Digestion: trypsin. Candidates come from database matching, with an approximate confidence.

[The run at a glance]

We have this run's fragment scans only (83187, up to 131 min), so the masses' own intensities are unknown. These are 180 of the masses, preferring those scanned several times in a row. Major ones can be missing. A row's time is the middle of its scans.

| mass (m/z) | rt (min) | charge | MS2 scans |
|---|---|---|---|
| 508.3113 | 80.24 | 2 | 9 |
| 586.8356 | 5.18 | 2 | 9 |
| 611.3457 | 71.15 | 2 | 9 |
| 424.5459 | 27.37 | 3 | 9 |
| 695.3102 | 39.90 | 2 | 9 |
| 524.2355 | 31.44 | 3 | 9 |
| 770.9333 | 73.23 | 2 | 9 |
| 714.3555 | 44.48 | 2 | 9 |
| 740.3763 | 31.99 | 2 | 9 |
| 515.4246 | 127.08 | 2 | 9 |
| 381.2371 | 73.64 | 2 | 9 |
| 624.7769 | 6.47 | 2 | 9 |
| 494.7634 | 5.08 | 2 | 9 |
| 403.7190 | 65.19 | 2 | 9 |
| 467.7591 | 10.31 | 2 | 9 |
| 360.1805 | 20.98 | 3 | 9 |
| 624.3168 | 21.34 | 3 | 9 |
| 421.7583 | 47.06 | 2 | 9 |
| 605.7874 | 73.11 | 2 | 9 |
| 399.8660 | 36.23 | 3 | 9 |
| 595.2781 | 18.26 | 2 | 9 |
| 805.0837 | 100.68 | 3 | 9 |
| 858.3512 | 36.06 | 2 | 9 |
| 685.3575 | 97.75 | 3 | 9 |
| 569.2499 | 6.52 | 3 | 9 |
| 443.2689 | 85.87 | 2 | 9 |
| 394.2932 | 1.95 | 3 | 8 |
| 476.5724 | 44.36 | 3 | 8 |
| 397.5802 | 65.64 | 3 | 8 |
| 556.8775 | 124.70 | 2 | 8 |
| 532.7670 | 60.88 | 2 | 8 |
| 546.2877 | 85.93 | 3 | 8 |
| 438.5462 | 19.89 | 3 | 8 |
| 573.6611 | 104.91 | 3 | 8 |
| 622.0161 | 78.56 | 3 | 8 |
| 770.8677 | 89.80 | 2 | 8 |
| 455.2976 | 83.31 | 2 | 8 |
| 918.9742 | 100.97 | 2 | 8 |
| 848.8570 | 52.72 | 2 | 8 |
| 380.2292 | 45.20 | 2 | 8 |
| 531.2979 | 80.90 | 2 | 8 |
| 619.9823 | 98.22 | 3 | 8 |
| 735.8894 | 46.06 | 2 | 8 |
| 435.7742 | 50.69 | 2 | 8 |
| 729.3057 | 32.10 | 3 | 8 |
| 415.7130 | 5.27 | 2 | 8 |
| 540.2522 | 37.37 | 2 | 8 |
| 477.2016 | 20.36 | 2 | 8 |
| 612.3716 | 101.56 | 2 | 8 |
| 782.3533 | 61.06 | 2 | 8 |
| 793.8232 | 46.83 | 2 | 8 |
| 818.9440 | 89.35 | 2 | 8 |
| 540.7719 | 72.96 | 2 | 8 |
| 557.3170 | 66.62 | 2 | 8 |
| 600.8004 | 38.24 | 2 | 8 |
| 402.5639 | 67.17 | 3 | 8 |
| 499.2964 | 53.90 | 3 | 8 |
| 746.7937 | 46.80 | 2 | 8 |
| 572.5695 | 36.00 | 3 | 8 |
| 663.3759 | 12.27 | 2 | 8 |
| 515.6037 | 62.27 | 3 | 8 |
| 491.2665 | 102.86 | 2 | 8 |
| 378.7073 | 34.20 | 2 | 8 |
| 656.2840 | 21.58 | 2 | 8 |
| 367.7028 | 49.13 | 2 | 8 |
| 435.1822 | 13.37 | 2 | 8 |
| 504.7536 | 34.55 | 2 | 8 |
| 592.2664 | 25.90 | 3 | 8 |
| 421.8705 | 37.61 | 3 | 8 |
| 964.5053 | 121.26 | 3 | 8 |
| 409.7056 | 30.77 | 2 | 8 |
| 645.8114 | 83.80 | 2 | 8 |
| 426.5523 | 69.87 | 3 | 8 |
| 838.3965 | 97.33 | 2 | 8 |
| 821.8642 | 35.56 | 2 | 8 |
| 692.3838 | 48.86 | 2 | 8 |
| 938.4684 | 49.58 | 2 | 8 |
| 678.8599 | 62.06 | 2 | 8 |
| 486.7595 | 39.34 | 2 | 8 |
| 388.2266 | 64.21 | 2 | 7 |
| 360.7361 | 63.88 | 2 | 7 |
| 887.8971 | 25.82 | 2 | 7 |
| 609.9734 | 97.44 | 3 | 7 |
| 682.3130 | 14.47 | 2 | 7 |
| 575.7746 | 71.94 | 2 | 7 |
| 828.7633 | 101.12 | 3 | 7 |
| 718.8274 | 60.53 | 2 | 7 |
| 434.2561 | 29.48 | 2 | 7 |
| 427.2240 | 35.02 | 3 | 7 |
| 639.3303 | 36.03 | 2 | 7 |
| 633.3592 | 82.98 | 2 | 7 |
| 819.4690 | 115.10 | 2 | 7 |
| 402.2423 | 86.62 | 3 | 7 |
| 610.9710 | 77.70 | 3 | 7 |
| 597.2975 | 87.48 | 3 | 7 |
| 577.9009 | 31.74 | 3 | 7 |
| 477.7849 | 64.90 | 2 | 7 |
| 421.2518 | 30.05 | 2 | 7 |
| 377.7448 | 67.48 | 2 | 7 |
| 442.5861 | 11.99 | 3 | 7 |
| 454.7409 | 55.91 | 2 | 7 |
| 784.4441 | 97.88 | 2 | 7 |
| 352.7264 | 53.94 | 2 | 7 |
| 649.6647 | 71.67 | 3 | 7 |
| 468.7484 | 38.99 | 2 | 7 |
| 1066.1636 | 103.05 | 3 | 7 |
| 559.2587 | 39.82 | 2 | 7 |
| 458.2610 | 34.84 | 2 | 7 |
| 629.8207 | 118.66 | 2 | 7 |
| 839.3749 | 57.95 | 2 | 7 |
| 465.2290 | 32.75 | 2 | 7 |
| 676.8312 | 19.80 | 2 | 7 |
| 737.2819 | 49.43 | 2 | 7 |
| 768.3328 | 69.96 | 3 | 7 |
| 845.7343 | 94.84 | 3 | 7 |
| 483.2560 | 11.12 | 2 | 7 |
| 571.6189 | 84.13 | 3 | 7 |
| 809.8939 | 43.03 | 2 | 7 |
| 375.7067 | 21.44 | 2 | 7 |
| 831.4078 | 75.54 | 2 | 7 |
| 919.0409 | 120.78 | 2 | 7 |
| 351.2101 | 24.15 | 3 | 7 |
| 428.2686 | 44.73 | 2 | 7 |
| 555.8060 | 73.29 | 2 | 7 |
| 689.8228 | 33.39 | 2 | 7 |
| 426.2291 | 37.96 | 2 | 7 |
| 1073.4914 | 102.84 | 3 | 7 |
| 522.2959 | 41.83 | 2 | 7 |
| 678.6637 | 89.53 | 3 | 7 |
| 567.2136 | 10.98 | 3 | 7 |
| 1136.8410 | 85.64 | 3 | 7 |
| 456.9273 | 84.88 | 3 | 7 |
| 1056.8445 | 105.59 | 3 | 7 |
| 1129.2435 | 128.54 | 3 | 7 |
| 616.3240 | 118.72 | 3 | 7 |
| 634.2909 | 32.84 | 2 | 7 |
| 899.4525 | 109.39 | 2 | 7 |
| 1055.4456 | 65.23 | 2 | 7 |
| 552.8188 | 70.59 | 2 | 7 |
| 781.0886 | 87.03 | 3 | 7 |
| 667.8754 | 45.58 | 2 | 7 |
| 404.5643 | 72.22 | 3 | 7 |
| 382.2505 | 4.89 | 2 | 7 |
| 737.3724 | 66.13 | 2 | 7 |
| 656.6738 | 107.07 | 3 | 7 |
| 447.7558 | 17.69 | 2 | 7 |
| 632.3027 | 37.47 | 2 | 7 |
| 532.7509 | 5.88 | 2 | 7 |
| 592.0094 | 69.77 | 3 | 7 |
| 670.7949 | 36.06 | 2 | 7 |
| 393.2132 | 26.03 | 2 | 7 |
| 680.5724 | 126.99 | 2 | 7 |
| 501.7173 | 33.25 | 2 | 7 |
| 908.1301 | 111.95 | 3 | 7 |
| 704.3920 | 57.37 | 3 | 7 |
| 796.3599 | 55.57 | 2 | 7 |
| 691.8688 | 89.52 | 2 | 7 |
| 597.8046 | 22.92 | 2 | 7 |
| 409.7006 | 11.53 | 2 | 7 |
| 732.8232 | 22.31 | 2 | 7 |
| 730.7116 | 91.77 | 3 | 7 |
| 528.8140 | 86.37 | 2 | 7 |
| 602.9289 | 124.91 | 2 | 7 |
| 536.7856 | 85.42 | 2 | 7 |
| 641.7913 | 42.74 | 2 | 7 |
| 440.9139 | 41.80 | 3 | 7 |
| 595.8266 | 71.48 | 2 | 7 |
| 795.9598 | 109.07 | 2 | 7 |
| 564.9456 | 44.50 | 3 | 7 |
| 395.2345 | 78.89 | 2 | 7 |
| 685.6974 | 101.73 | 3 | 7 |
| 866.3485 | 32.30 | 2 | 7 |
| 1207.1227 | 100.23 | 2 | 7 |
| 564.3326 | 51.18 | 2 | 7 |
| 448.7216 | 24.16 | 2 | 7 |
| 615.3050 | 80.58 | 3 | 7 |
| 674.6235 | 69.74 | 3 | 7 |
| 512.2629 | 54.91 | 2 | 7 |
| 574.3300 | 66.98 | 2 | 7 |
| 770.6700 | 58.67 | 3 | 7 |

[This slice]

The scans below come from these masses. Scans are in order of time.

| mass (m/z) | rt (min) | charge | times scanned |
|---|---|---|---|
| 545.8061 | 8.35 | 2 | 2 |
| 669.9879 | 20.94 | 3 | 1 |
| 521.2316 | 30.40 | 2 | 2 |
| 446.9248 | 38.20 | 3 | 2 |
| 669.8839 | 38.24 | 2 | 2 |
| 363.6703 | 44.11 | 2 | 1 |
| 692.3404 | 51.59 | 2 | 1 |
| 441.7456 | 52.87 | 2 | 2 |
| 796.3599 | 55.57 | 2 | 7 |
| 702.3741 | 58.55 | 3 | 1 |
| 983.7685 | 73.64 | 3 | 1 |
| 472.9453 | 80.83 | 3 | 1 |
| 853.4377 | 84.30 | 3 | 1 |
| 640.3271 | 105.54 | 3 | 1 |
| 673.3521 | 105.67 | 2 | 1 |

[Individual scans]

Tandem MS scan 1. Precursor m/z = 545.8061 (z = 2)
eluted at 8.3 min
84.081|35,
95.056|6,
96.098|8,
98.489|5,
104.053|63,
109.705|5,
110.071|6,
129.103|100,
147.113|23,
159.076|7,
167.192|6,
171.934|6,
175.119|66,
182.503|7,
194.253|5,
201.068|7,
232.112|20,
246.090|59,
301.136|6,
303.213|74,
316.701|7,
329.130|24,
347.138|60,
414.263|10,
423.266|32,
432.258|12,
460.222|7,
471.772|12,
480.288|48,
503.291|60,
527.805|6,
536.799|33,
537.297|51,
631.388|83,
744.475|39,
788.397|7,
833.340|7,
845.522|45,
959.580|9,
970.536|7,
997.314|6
Explained peaks:
84.081 imm K-NH3
104.053 imm M
175.119 y1
246.090 b2
303.213 y2
329.130 b3-H2O
347.138 b3
414.263 y7-H2O^2
423.266 y7^2
432.258 y3
460.222 b4
471.772 y8-NH3^2
480.288 y8^2
503.291 y4
536.799 p-H2O^2
537.297 p-NH3^2
631.388 y5
744.475 y6
788.397 b7
845.522 y7
959.580 y8
Proposed peptide: MNTLKAEKR
Estimated probability: 99%

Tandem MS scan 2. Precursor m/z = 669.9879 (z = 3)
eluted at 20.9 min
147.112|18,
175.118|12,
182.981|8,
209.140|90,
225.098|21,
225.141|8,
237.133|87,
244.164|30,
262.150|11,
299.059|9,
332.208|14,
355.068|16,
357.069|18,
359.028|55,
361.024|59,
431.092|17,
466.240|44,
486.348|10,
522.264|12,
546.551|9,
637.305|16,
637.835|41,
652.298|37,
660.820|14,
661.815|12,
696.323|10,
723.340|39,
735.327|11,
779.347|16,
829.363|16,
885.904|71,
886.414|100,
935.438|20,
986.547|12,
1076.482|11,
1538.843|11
Explained peaks:
175.118 y1
209.140 a2
225.098 int(SH)
237.133 b2
332.208 b3-H2O
466.240 y4
652.298 y6
723.340 y7
735.327 y14^2
829.363 y16^2
885.904 y17^2
935.438 y18^2
Proposed peptide: HVLTSHEQGASHAADGYAR as its M+1 isotope
Estimated probability: 90%

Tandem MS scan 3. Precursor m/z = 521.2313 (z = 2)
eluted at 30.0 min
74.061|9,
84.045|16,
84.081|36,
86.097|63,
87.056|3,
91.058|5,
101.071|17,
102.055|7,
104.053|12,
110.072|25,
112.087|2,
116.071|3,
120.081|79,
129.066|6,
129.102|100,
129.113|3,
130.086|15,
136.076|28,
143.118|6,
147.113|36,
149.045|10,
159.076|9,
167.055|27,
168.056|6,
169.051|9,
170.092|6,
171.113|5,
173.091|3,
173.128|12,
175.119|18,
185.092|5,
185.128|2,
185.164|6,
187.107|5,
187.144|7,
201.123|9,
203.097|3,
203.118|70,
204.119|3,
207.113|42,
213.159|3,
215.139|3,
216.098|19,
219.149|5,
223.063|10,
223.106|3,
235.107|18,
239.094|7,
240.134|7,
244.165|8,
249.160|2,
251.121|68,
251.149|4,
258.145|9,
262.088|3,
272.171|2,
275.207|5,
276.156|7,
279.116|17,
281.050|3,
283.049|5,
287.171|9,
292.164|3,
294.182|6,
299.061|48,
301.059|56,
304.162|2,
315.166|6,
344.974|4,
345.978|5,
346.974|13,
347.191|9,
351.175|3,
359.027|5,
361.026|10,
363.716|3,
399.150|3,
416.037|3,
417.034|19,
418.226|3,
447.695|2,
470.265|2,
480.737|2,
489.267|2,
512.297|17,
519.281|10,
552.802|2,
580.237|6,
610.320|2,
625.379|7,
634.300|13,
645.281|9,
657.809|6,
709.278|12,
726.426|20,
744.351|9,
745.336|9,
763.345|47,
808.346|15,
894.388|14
Explained peaks:
74.061 imm T
84.045 imm E-H2O
84.081 imm K-NH3
102.055 imm E
104.053 imm M
120.081 imm F
129.102 y1-H2O
130.086 y1-NH3
147.113 y1
251.121 a2
258.145 y2-H2O
276.156 y2
279.116 b2
347.191 y3
418.226 y4
447.695 y8^2
519.281 y5
634.300 y6
745.336 y7-H2O
763.345 y7
894.388 y8
Proposed peptide: FMEDTAAEK
Estimated probability: 99%
Probably co-isolated: TGGVTISHLR/2 at m/z 520.80, with b2 159.076, y1 175.119, b3 216.098, b4 315.166, y4 512.297, y5 625.379, y6 726.426

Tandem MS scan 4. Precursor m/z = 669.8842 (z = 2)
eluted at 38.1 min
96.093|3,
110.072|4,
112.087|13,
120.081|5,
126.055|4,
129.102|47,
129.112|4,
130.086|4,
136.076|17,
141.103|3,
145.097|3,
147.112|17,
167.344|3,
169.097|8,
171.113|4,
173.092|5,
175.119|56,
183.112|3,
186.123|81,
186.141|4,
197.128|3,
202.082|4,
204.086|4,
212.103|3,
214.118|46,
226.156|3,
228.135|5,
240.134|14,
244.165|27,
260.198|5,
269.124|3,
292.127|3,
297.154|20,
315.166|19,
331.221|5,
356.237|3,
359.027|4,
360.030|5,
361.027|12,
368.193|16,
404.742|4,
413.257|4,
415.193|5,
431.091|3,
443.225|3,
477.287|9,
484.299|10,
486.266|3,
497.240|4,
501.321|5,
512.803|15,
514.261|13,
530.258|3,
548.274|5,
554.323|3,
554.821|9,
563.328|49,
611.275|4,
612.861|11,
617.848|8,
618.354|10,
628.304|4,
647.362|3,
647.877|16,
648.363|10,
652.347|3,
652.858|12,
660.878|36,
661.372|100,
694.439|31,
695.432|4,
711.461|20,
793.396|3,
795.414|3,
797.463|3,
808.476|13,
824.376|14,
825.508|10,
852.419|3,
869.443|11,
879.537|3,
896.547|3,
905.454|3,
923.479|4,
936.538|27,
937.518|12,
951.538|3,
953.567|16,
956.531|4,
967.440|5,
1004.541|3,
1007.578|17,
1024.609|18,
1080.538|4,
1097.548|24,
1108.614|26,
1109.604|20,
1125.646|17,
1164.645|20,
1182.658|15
Explained peaks:
112.087 imm R-NH3
129.112 imm R
145.097 int(TA-CO)
171.113 int(IG)
173.092 int(TA)
175.119 y1
186.123 a2
212.103 int(NP)
214.118 b2
297.154 b3-H2O
315.166 b3
331.221 y2
356.237 y6^2
368.193 b4-H2O
404.742 y7-NH3^2
413.257 y7^2
443.225 b5
477.287 y9^2
484.299 y4-NH3
486.266 a6
497.240 b6-NH3
501.321 y4
512.803 y10^2
514.261 b6
554.323 y11-H2O^2
554.821 y11-NH3^2
563.328 y11^2
611.275 b7-NH3
612.861 y12^2
628.304 b7
660.878 p-H2O^2
661.372 p-NH3^2
694.439 y6-NH3
711.461 y6
808.476 y7-NH3
825.508 y7
896.547 y8
936.538 y9-NH3
953.567 y9
1007.578 y10-NH3
1024.609 y10
1108.614 y11-NH3
1125.646 y11
1164.645 b12
Proposed peptide: NVTAGANPIGIRR
Estimated probability: 99%

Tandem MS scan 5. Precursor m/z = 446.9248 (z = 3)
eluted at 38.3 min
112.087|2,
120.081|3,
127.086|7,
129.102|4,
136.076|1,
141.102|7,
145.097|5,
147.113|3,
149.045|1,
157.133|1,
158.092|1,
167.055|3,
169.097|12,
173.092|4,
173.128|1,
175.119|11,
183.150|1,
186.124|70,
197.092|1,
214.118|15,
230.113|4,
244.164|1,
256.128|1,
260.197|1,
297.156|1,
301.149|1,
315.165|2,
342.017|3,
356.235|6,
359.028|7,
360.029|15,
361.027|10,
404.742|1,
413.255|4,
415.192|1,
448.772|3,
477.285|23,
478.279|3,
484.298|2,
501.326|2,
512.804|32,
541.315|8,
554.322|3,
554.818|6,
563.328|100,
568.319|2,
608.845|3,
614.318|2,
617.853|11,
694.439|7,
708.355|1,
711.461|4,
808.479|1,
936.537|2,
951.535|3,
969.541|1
The same neutral mass as scan 4, in a different charge state and at about the same time. The peaks in common include scan 4's y1, y4, y6, y6^2, y7^2, y9^2, y10^2 and y11^2.
Explained peaks:
112.087 imm R-NH3
145.097 int(TA-CO)
158.092 y1-NH3
173.092 int(TA)
175.119 y1
186.124 a2
197.092 b2-NH3
214.118 b2
230.113 int(TAG)
297.156 b3-H2O
301.149 int(TAGA)
315.165 b3
356.235 y6^2
404.742 y7-NH3^2
413.255 y7^2
448.772 y8^2
477.285 y9^2
484.298 y4-NH3
501.326 y4
512.804 y10^2
554.322 y11-H2O^2
554.818 y11-NH3^2
563.328 y11^2
694.439 y6-NH3
711.461 y6
808.479 y7-NH3
936.537 y9-NH3
Proposed peptide: NVTAGANPIGIRR
Estimated probability: 99%

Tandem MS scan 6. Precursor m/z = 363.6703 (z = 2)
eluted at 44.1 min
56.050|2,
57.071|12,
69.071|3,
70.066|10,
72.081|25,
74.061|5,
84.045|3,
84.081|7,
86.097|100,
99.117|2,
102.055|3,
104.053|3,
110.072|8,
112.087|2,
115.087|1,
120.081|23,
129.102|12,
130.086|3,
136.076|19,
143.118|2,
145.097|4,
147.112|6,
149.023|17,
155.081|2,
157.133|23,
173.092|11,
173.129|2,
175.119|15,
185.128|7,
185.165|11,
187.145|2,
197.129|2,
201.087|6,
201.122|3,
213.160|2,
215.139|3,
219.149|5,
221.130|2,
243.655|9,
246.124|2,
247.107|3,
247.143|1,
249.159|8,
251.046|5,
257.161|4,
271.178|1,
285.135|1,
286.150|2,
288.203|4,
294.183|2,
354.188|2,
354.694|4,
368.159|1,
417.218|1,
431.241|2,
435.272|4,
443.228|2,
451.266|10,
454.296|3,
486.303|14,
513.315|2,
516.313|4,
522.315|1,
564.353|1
Explained peaks: nothing assigned
Proposed peptide: no reliable match

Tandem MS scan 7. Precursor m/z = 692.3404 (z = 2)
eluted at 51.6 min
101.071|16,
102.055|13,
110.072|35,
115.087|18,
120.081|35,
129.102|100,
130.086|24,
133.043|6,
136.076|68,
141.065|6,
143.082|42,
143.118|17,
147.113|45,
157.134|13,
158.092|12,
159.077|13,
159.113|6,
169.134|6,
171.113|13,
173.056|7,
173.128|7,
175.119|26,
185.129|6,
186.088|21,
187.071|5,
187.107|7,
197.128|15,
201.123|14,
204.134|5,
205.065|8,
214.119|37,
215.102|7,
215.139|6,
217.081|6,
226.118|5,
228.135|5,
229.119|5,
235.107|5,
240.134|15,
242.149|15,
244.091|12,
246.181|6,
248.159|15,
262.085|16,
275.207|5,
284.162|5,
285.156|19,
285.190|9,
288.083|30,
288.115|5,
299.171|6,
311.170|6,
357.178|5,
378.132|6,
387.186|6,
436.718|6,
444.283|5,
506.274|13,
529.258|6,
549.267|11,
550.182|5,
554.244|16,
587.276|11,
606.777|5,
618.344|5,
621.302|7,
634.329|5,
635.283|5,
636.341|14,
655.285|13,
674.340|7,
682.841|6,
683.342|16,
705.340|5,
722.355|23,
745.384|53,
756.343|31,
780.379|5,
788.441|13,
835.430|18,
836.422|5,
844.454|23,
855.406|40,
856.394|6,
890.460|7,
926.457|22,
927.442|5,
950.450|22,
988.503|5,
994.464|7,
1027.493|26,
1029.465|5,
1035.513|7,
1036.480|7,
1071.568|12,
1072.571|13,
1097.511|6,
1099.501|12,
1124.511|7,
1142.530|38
Explained peaks:
102.055 imm E
115.087 a2
129.102 y1-H2O
130.086 y1-NH3
136.076 imm Y
143.082 b2
147.113 y1
242.149 b3
357.178 b4
387.186 int(AVDT)
529.258 b6
554.244 y4
621.302 y11^2
655.285 y5
683.342 p-H2O^2
756.343 y6
855.406 y7
926.457 y8
1027.493 y9
1124.511 y10-H2O
1142.530 y10
Proposed peptide: AAVDTAVTTYEDK
Estimated probability: 90%

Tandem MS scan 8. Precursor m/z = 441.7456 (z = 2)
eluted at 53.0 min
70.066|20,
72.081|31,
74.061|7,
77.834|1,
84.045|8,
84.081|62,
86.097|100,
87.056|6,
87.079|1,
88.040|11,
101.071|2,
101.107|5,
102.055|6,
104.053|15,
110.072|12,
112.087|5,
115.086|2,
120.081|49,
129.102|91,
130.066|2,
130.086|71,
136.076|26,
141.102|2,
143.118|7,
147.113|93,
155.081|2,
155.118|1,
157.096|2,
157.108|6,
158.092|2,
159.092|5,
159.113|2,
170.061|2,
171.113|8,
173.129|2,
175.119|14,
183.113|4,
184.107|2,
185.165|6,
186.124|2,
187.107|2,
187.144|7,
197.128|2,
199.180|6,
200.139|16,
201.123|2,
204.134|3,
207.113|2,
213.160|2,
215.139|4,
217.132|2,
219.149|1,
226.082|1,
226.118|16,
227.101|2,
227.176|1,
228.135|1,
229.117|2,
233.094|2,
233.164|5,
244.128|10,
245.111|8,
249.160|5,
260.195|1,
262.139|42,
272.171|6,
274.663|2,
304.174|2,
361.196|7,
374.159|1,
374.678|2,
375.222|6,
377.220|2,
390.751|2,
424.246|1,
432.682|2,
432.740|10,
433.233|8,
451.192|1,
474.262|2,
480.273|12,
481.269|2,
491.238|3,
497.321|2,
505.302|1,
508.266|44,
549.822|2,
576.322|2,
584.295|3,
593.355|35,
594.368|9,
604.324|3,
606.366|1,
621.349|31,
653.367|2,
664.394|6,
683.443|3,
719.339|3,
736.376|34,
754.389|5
Explained peaks:
84.081 imm K-NH3
86.097 imm L/I
88.040 imm D
101.107 imm K
112.087 imm R-NH3
120.081 imm F
129.102 y1-H2O
130.086 y1-NH3
147.113 y1
201.123 int(LD-CO)
229.117 int(LD)
244.128 y2-H2O
245.111 y2-NH3
262.139 y2
304.174 b2
361.196 b3
375.222 y3
432.740 p-H2O^2
433.233 p-NH3^2
480.273 a4
491.238 b4-NH3
508.266 b4
593.355 a5
604.324 b5-NH3
621.349 b5
736.376 b6
Proposed peptide: RFGFLDK
Estimated probability: 95%

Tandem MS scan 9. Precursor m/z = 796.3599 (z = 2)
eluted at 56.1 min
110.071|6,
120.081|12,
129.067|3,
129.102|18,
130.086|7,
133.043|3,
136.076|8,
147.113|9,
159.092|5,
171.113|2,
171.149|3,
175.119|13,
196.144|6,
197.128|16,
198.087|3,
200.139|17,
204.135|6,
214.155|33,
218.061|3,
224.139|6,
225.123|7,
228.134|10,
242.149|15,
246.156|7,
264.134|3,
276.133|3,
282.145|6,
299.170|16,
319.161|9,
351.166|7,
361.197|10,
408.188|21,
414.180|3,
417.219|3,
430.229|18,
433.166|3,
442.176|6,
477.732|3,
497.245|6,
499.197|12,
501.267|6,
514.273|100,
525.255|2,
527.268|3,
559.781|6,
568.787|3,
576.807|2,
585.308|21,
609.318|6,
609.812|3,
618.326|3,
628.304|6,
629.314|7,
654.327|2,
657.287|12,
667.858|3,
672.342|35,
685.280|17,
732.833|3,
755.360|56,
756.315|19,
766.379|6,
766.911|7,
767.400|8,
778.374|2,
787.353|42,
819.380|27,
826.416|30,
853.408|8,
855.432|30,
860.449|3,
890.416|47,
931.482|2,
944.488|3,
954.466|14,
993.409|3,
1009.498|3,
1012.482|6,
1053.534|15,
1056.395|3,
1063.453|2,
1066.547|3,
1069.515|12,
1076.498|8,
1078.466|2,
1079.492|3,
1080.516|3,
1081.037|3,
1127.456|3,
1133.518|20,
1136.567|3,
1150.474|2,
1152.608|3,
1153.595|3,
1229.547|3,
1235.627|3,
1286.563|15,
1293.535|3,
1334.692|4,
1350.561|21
Explained peaks:
133.043 imm C(cam)
159.092 imm W
171.113 int(LG)
175.119 y1
214.155 a2
218.061 int(GC(cam))
224.139 b2-H2O
225.123 b2-NH3
242.149 b2
246.156 y2
282.145 b3-NH3
299.170 b3
417.219 y4
442.176 b4-NH3
497.245 y5-NH3
499.197 b5-NH3
514.273 y5
585.308 y6
654.327 y7-H2O
672.342 y7
685.280 b6-NH3
756.315 b7-NH3
787.353 p-H2O^2
819.380 y8
826.416 y9-CH4SO
890.416 y9
1069.515 y11-CH4SO
1076.498 y10
1133.518 y11
1229.547 y12-CH4SO
1286.563 y13-CH4SO
1293.535 y12
1350.561 y13
Proposed peptide: QLGC(cam)GWAM(ox)SAPGNAR
Estimated probability: 99%

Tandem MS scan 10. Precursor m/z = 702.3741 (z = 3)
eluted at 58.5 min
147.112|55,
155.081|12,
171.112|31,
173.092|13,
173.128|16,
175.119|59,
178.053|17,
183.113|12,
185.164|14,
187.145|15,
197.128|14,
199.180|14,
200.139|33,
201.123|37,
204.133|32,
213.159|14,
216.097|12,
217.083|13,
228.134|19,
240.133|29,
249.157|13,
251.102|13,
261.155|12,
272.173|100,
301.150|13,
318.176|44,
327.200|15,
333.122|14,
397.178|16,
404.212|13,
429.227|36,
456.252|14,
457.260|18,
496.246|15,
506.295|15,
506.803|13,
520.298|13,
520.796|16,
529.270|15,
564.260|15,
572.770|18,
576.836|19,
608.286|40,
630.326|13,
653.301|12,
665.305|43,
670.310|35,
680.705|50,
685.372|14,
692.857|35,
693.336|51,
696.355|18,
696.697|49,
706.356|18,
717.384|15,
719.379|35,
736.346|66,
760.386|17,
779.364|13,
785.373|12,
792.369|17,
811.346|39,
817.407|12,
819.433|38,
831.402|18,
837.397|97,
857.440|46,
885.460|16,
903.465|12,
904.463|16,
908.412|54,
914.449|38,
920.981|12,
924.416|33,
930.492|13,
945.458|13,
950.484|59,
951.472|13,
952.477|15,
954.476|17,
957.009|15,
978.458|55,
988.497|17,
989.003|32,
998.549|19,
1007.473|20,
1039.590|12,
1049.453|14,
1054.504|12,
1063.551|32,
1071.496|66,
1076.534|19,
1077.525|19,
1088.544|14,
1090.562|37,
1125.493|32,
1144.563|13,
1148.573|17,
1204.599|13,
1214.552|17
Explained peaks:
147.112 y1
183.113 b2-NH3
200.139 b2
204.133 y2
301.150 y3-NH3
318.176 y3
680.705 p-CH4SO^3
685.372 b7
696.355 p-NH3^3
717.384 y7
885.460 b9
978.458 y9
988.497 y19^2
989.003 y19^2 iso1
998.549 b10
1088.544 y10-H2O
Proposed peptide: KATDVAVEAIKNM(ox)SQAINGK as its M+1 isotope
Estimated probability: 85%

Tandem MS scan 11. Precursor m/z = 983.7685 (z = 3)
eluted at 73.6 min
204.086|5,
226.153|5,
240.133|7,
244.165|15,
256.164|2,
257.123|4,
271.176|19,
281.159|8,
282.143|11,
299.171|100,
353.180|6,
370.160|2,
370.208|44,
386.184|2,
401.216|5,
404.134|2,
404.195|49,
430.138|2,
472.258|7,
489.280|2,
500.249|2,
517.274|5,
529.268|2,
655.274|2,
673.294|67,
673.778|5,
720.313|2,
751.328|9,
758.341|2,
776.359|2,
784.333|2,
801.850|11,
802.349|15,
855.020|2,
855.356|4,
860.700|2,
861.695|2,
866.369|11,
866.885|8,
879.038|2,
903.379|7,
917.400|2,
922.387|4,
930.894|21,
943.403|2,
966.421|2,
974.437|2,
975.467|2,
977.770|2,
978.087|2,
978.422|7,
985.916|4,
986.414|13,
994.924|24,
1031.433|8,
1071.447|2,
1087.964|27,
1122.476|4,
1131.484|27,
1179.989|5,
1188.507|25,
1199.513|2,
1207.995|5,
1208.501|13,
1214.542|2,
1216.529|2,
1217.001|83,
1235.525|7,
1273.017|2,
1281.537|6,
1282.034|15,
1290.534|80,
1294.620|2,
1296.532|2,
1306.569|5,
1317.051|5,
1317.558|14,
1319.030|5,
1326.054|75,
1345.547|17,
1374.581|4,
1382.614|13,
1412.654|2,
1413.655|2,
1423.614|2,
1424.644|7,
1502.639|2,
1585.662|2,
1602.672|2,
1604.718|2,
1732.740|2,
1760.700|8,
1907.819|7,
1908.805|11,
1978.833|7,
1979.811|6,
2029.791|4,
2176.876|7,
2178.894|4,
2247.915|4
Explained peaks:
226.153 y2-H2O
244.165 y2
256.164 int(ALA)
271.176 a3
281.159 b3-H2O
282.143 b3-NH3
299.171 b3
353.180 b4-NH3
370.208 b4
386.184 y3-H2O
404.195 y3
430.138 int(PGDC(cam))
489.280 a5
500.249 b5-NH3
517.274 b5
655.274 y6-H2O
673.294 y6
751.328 y14^2
758.341 b8-NH3
784.333 y7-H2O
801.850 y15^2
802.349 y7
866.369 y16^2
903.379 y8
922.387 y17-NH3^2
930.894 y17^2
974.437 y9
977.770 p-H2O^3
978.087 p-NH3^3
985.916 y18-H2O^2
986.414 y18-NH3^2
994.924 y18^2
1031.433 y10
1087.964 y19^2
1122.476 y20-H2O^2
1131.484 y20^2
1179.989 y21-NH3^2
1188.507 y21^2
1207.995 y22-H2O^2
1208.501 y22-NH3^2
1217.001 y22^2
1281.537 y23-H2O^2
1282.034 y23-NH3^2
1290.534 y23^2
1317.051 y24-H2O^2
1317.558 y24-NH3^2
1326.054 y24^2
1345.547 y13
1382.614 y25^2
1585.662 y15-NH3
1602.672 y15
1604.718 b14
Proposed peptide: NALAFGNSWQEETRPGC(cam)GATEPGDC(cam)PK
Estimated probability: 99%

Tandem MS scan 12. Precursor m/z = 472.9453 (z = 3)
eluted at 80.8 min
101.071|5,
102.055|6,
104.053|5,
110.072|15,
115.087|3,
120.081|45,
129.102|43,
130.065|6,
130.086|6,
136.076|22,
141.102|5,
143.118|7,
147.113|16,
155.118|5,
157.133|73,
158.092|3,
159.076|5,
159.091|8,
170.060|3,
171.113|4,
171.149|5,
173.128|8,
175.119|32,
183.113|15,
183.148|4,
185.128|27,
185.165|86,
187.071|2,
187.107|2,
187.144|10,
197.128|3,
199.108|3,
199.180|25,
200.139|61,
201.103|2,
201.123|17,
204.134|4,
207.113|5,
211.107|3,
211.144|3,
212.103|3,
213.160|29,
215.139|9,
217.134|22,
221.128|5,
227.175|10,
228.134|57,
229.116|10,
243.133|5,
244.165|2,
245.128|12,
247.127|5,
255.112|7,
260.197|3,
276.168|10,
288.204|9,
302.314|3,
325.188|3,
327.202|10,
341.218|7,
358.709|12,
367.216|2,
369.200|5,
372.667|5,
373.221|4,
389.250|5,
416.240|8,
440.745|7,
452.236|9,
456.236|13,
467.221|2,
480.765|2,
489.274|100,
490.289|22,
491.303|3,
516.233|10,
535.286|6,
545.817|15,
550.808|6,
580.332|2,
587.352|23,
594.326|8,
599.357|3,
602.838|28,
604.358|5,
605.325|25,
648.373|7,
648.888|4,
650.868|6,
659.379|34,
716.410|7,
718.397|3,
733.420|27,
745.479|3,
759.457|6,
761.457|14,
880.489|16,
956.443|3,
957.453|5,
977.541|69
Explained peaks:
120.081 imm F
158.092 y1-NH3
173.128 int(IS-CO)
175.119 y1
183.113 int(IS-H2O)
183.148 int(LP-CO)
185.165 a2
187.144 int(TI-CO)
197.128 int(TI-H2O)
200.139 int(LN-CO)
201.123 int(IS)
211.144 int(LP)
213.160 b2
215.139 int(TI)
217.134 int(PF-CO)
228.134 int(LN)
245.128 int(PF)
276.168 int(FK)
325.188 int(NLP)
327.202 b3
341.218 int(LNL)
367.216 y6^2
373.221 int(PFK)
440.745 y7^2
480.765 y8-NH3^2
489.274 y8^2
545.817 y9^2
594.326 y10-NH3^2
602.838 y10^2
605.325 y5
650.868 y11-NH3^2
659.379 y11^2
733.420 y6
880.489 y7
977.541 y8
Proposed peptide: VLNLPFKD(me)TISR
Estimated probability: 40%

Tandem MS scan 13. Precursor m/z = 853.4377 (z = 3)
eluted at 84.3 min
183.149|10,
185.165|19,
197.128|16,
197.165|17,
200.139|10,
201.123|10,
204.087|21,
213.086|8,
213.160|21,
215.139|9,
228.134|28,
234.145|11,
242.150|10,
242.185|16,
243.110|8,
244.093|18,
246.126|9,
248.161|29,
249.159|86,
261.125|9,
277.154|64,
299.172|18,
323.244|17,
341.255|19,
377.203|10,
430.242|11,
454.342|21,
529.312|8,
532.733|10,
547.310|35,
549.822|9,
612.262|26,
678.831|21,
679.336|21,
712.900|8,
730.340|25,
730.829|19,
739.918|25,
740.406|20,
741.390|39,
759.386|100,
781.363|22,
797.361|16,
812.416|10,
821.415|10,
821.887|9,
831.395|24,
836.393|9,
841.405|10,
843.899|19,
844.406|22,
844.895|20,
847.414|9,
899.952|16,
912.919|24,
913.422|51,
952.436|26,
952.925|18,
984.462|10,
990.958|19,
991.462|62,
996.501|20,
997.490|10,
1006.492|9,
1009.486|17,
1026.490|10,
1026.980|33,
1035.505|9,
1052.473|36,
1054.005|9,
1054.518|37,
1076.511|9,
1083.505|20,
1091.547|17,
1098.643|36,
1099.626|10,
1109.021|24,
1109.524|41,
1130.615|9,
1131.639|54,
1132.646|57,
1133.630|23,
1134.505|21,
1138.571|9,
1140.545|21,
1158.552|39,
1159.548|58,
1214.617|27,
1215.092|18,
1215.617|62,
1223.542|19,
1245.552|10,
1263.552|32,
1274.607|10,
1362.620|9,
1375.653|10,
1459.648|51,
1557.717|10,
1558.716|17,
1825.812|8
Explained peaks:
242.185 b2
248.161 y2
323.244 b3-H2O
341.255 b3
377.203 y3
454.342 b4
547.310 y5
549.822 b10^2
730.340 y13^2
741.390 y7-H2O
759.386 y7
847.414 p-NH3^3
899.952 b16^2
952.436 y17^2
997.490 b18-NH3^2
1052.473 y19^2
1098.643 b10
1109.021 y20^2
1109.524 y20^2 iso1
1134.505 y10
1158.552 y21^2
1215.092 y22^2
1245.552 y11-H2O
1263.552 y11
1362.620 y12
1459.648 y13
Proposed peptide: KLVLSLGYSHPVEMEDPDGIETK as its M+1 isotope
Estimated probability: 90%

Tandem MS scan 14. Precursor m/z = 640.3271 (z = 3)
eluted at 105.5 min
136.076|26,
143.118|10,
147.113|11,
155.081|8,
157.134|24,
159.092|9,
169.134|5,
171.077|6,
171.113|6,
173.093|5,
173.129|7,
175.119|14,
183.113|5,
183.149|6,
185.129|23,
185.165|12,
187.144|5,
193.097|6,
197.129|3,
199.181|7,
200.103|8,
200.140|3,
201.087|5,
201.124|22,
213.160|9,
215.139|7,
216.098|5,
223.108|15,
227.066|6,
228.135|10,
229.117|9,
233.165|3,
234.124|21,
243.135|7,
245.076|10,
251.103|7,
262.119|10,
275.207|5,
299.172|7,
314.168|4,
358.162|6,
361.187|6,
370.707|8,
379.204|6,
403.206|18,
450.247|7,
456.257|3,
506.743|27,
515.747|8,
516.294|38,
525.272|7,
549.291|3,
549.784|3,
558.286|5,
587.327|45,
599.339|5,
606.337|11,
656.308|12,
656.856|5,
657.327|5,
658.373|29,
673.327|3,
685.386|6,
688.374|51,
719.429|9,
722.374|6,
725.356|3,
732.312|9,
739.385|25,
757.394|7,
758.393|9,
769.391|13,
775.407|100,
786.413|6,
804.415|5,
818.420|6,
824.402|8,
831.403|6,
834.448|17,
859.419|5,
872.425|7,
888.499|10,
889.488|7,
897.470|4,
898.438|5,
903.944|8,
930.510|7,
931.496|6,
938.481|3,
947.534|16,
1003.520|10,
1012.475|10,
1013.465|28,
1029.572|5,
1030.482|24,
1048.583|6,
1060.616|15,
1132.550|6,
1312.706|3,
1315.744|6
Explained peaks:
143.118 int(AV-CO)
155.081 int(TA-H2O)
157.134 int(AL-CO)
171.113 int(AV)
173.093 int(TA)
173.129 int(IS-CO)
175.119 y1
183.113 int(IS-H2O)
185.129 int(AL)
200.103 b2
200.140 int(LN-CO)
201.124 int(IS)
215.139 int(IE-CO)
227.066 int(ED-H2O)
228.135 int(LN)
229.117 int(DI)
243.135 int(IE)
245.076 int(ED)
299.172 b3
358.162 int(IED)
379.204 y7-H2O^2
403.206 y3
506.743 b9-H2O^2
515.747 b9^2
516.294 y4
525.272 b5-NH3
587.327 y5
656.308 b6-NH3
657.327 b12-H2O^2
673.327 b6
688.374 y6
757.394 y7-H2O
758.393 b14^2
769.391 b7-NH3
775.407 y7
786.413 b7
872.425 b16^2
888.499 y8
898.438 b8-NH3
1003.520 y9
1012.475 b9-H2O
1013.465 b9-NH3
1030.482 b9
1132.550 y10
Proposed peptide: QAVKDMIEDISTALNNR as its M+1 isotope
Estimated probability: 99%

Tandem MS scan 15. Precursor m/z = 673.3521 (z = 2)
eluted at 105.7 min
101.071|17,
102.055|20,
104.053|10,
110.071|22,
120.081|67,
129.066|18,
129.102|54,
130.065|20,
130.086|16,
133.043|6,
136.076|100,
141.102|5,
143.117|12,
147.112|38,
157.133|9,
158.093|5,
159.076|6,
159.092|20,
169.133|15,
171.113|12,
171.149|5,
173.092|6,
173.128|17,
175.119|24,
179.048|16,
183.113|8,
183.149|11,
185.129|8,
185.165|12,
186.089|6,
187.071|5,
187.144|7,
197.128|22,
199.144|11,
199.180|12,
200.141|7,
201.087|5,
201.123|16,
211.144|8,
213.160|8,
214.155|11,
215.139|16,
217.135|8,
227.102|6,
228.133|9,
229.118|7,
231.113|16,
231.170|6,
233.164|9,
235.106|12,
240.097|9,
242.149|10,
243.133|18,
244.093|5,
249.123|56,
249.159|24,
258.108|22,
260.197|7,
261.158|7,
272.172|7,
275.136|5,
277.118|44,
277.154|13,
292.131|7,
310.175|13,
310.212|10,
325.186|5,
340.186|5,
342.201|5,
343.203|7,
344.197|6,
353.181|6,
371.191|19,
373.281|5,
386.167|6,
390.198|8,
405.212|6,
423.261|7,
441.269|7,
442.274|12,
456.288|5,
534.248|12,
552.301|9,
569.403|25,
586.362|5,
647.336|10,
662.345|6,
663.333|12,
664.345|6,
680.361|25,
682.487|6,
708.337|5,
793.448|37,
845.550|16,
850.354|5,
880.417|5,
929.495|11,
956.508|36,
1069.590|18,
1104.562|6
Explained peaks:
101.071 imm Q
102.055 a1
120.081 imm F
129.102 y1-H2O
130.086 y1-NH3
136.076 imm Y
147.112 y1
249.123 a2
277.118 b2
310.175 y2
353.181 int(IQE-H2O)
371.191 int(IQE)
390.198 b3
405.212 int(YIQ)
423.261 y3
552.301 y4
662.345 y5-H2O
663.333 y5-NH3
664.345 p-H2O^2
680.361 y5
793.448 y6
956.508 y7
1069.590 y8
Proposed peptide: EFLYIQELYK
Estimated probability: 90%
Probably co-isolated: GAEQIYIPVLIK/2 at m/z 672.40, with b2 129.066, b3 258.108, y2 260.197, y3 373.281, b4 386.167, y5 569.403, y6 682.487, y7 845.550

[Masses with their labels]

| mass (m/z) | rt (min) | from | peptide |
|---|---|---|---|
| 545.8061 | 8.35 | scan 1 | MNTLKAEKR |
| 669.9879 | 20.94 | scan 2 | HVLTSHEQGASHAADGYAR as its M+1 isotope |
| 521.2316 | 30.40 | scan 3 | FMEDTAAEK |
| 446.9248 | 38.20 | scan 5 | NVTAGANPIGIRR |
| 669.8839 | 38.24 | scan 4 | NVTAGANPIGIRR |
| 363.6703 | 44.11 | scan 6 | unknown |
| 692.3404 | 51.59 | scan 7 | AAVDTAVTTYEDK |
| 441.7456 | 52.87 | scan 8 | RFGFLDK |
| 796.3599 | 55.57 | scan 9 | QLGC(cam)GWAM(ox)SAPGNAR |
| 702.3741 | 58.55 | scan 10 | KATDVAVEAIKNM(ox)SQAINGK as its M+1 isotope |
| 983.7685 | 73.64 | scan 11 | NALAFGNSWQEETRPGC(cam)GATEPGDC(cam)PK |
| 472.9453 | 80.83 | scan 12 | VLNLPFKD(me)TISR (only a guess) |
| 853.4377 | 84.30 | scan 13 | KLVLSLGYSHPVEMEDPDGIETK as its M+1 isotope |
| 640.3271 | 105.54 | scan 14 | QAVKDMIEDISTALNNR as its M+1 isotope |
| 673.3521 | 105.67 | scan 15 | EFLYIQELYK |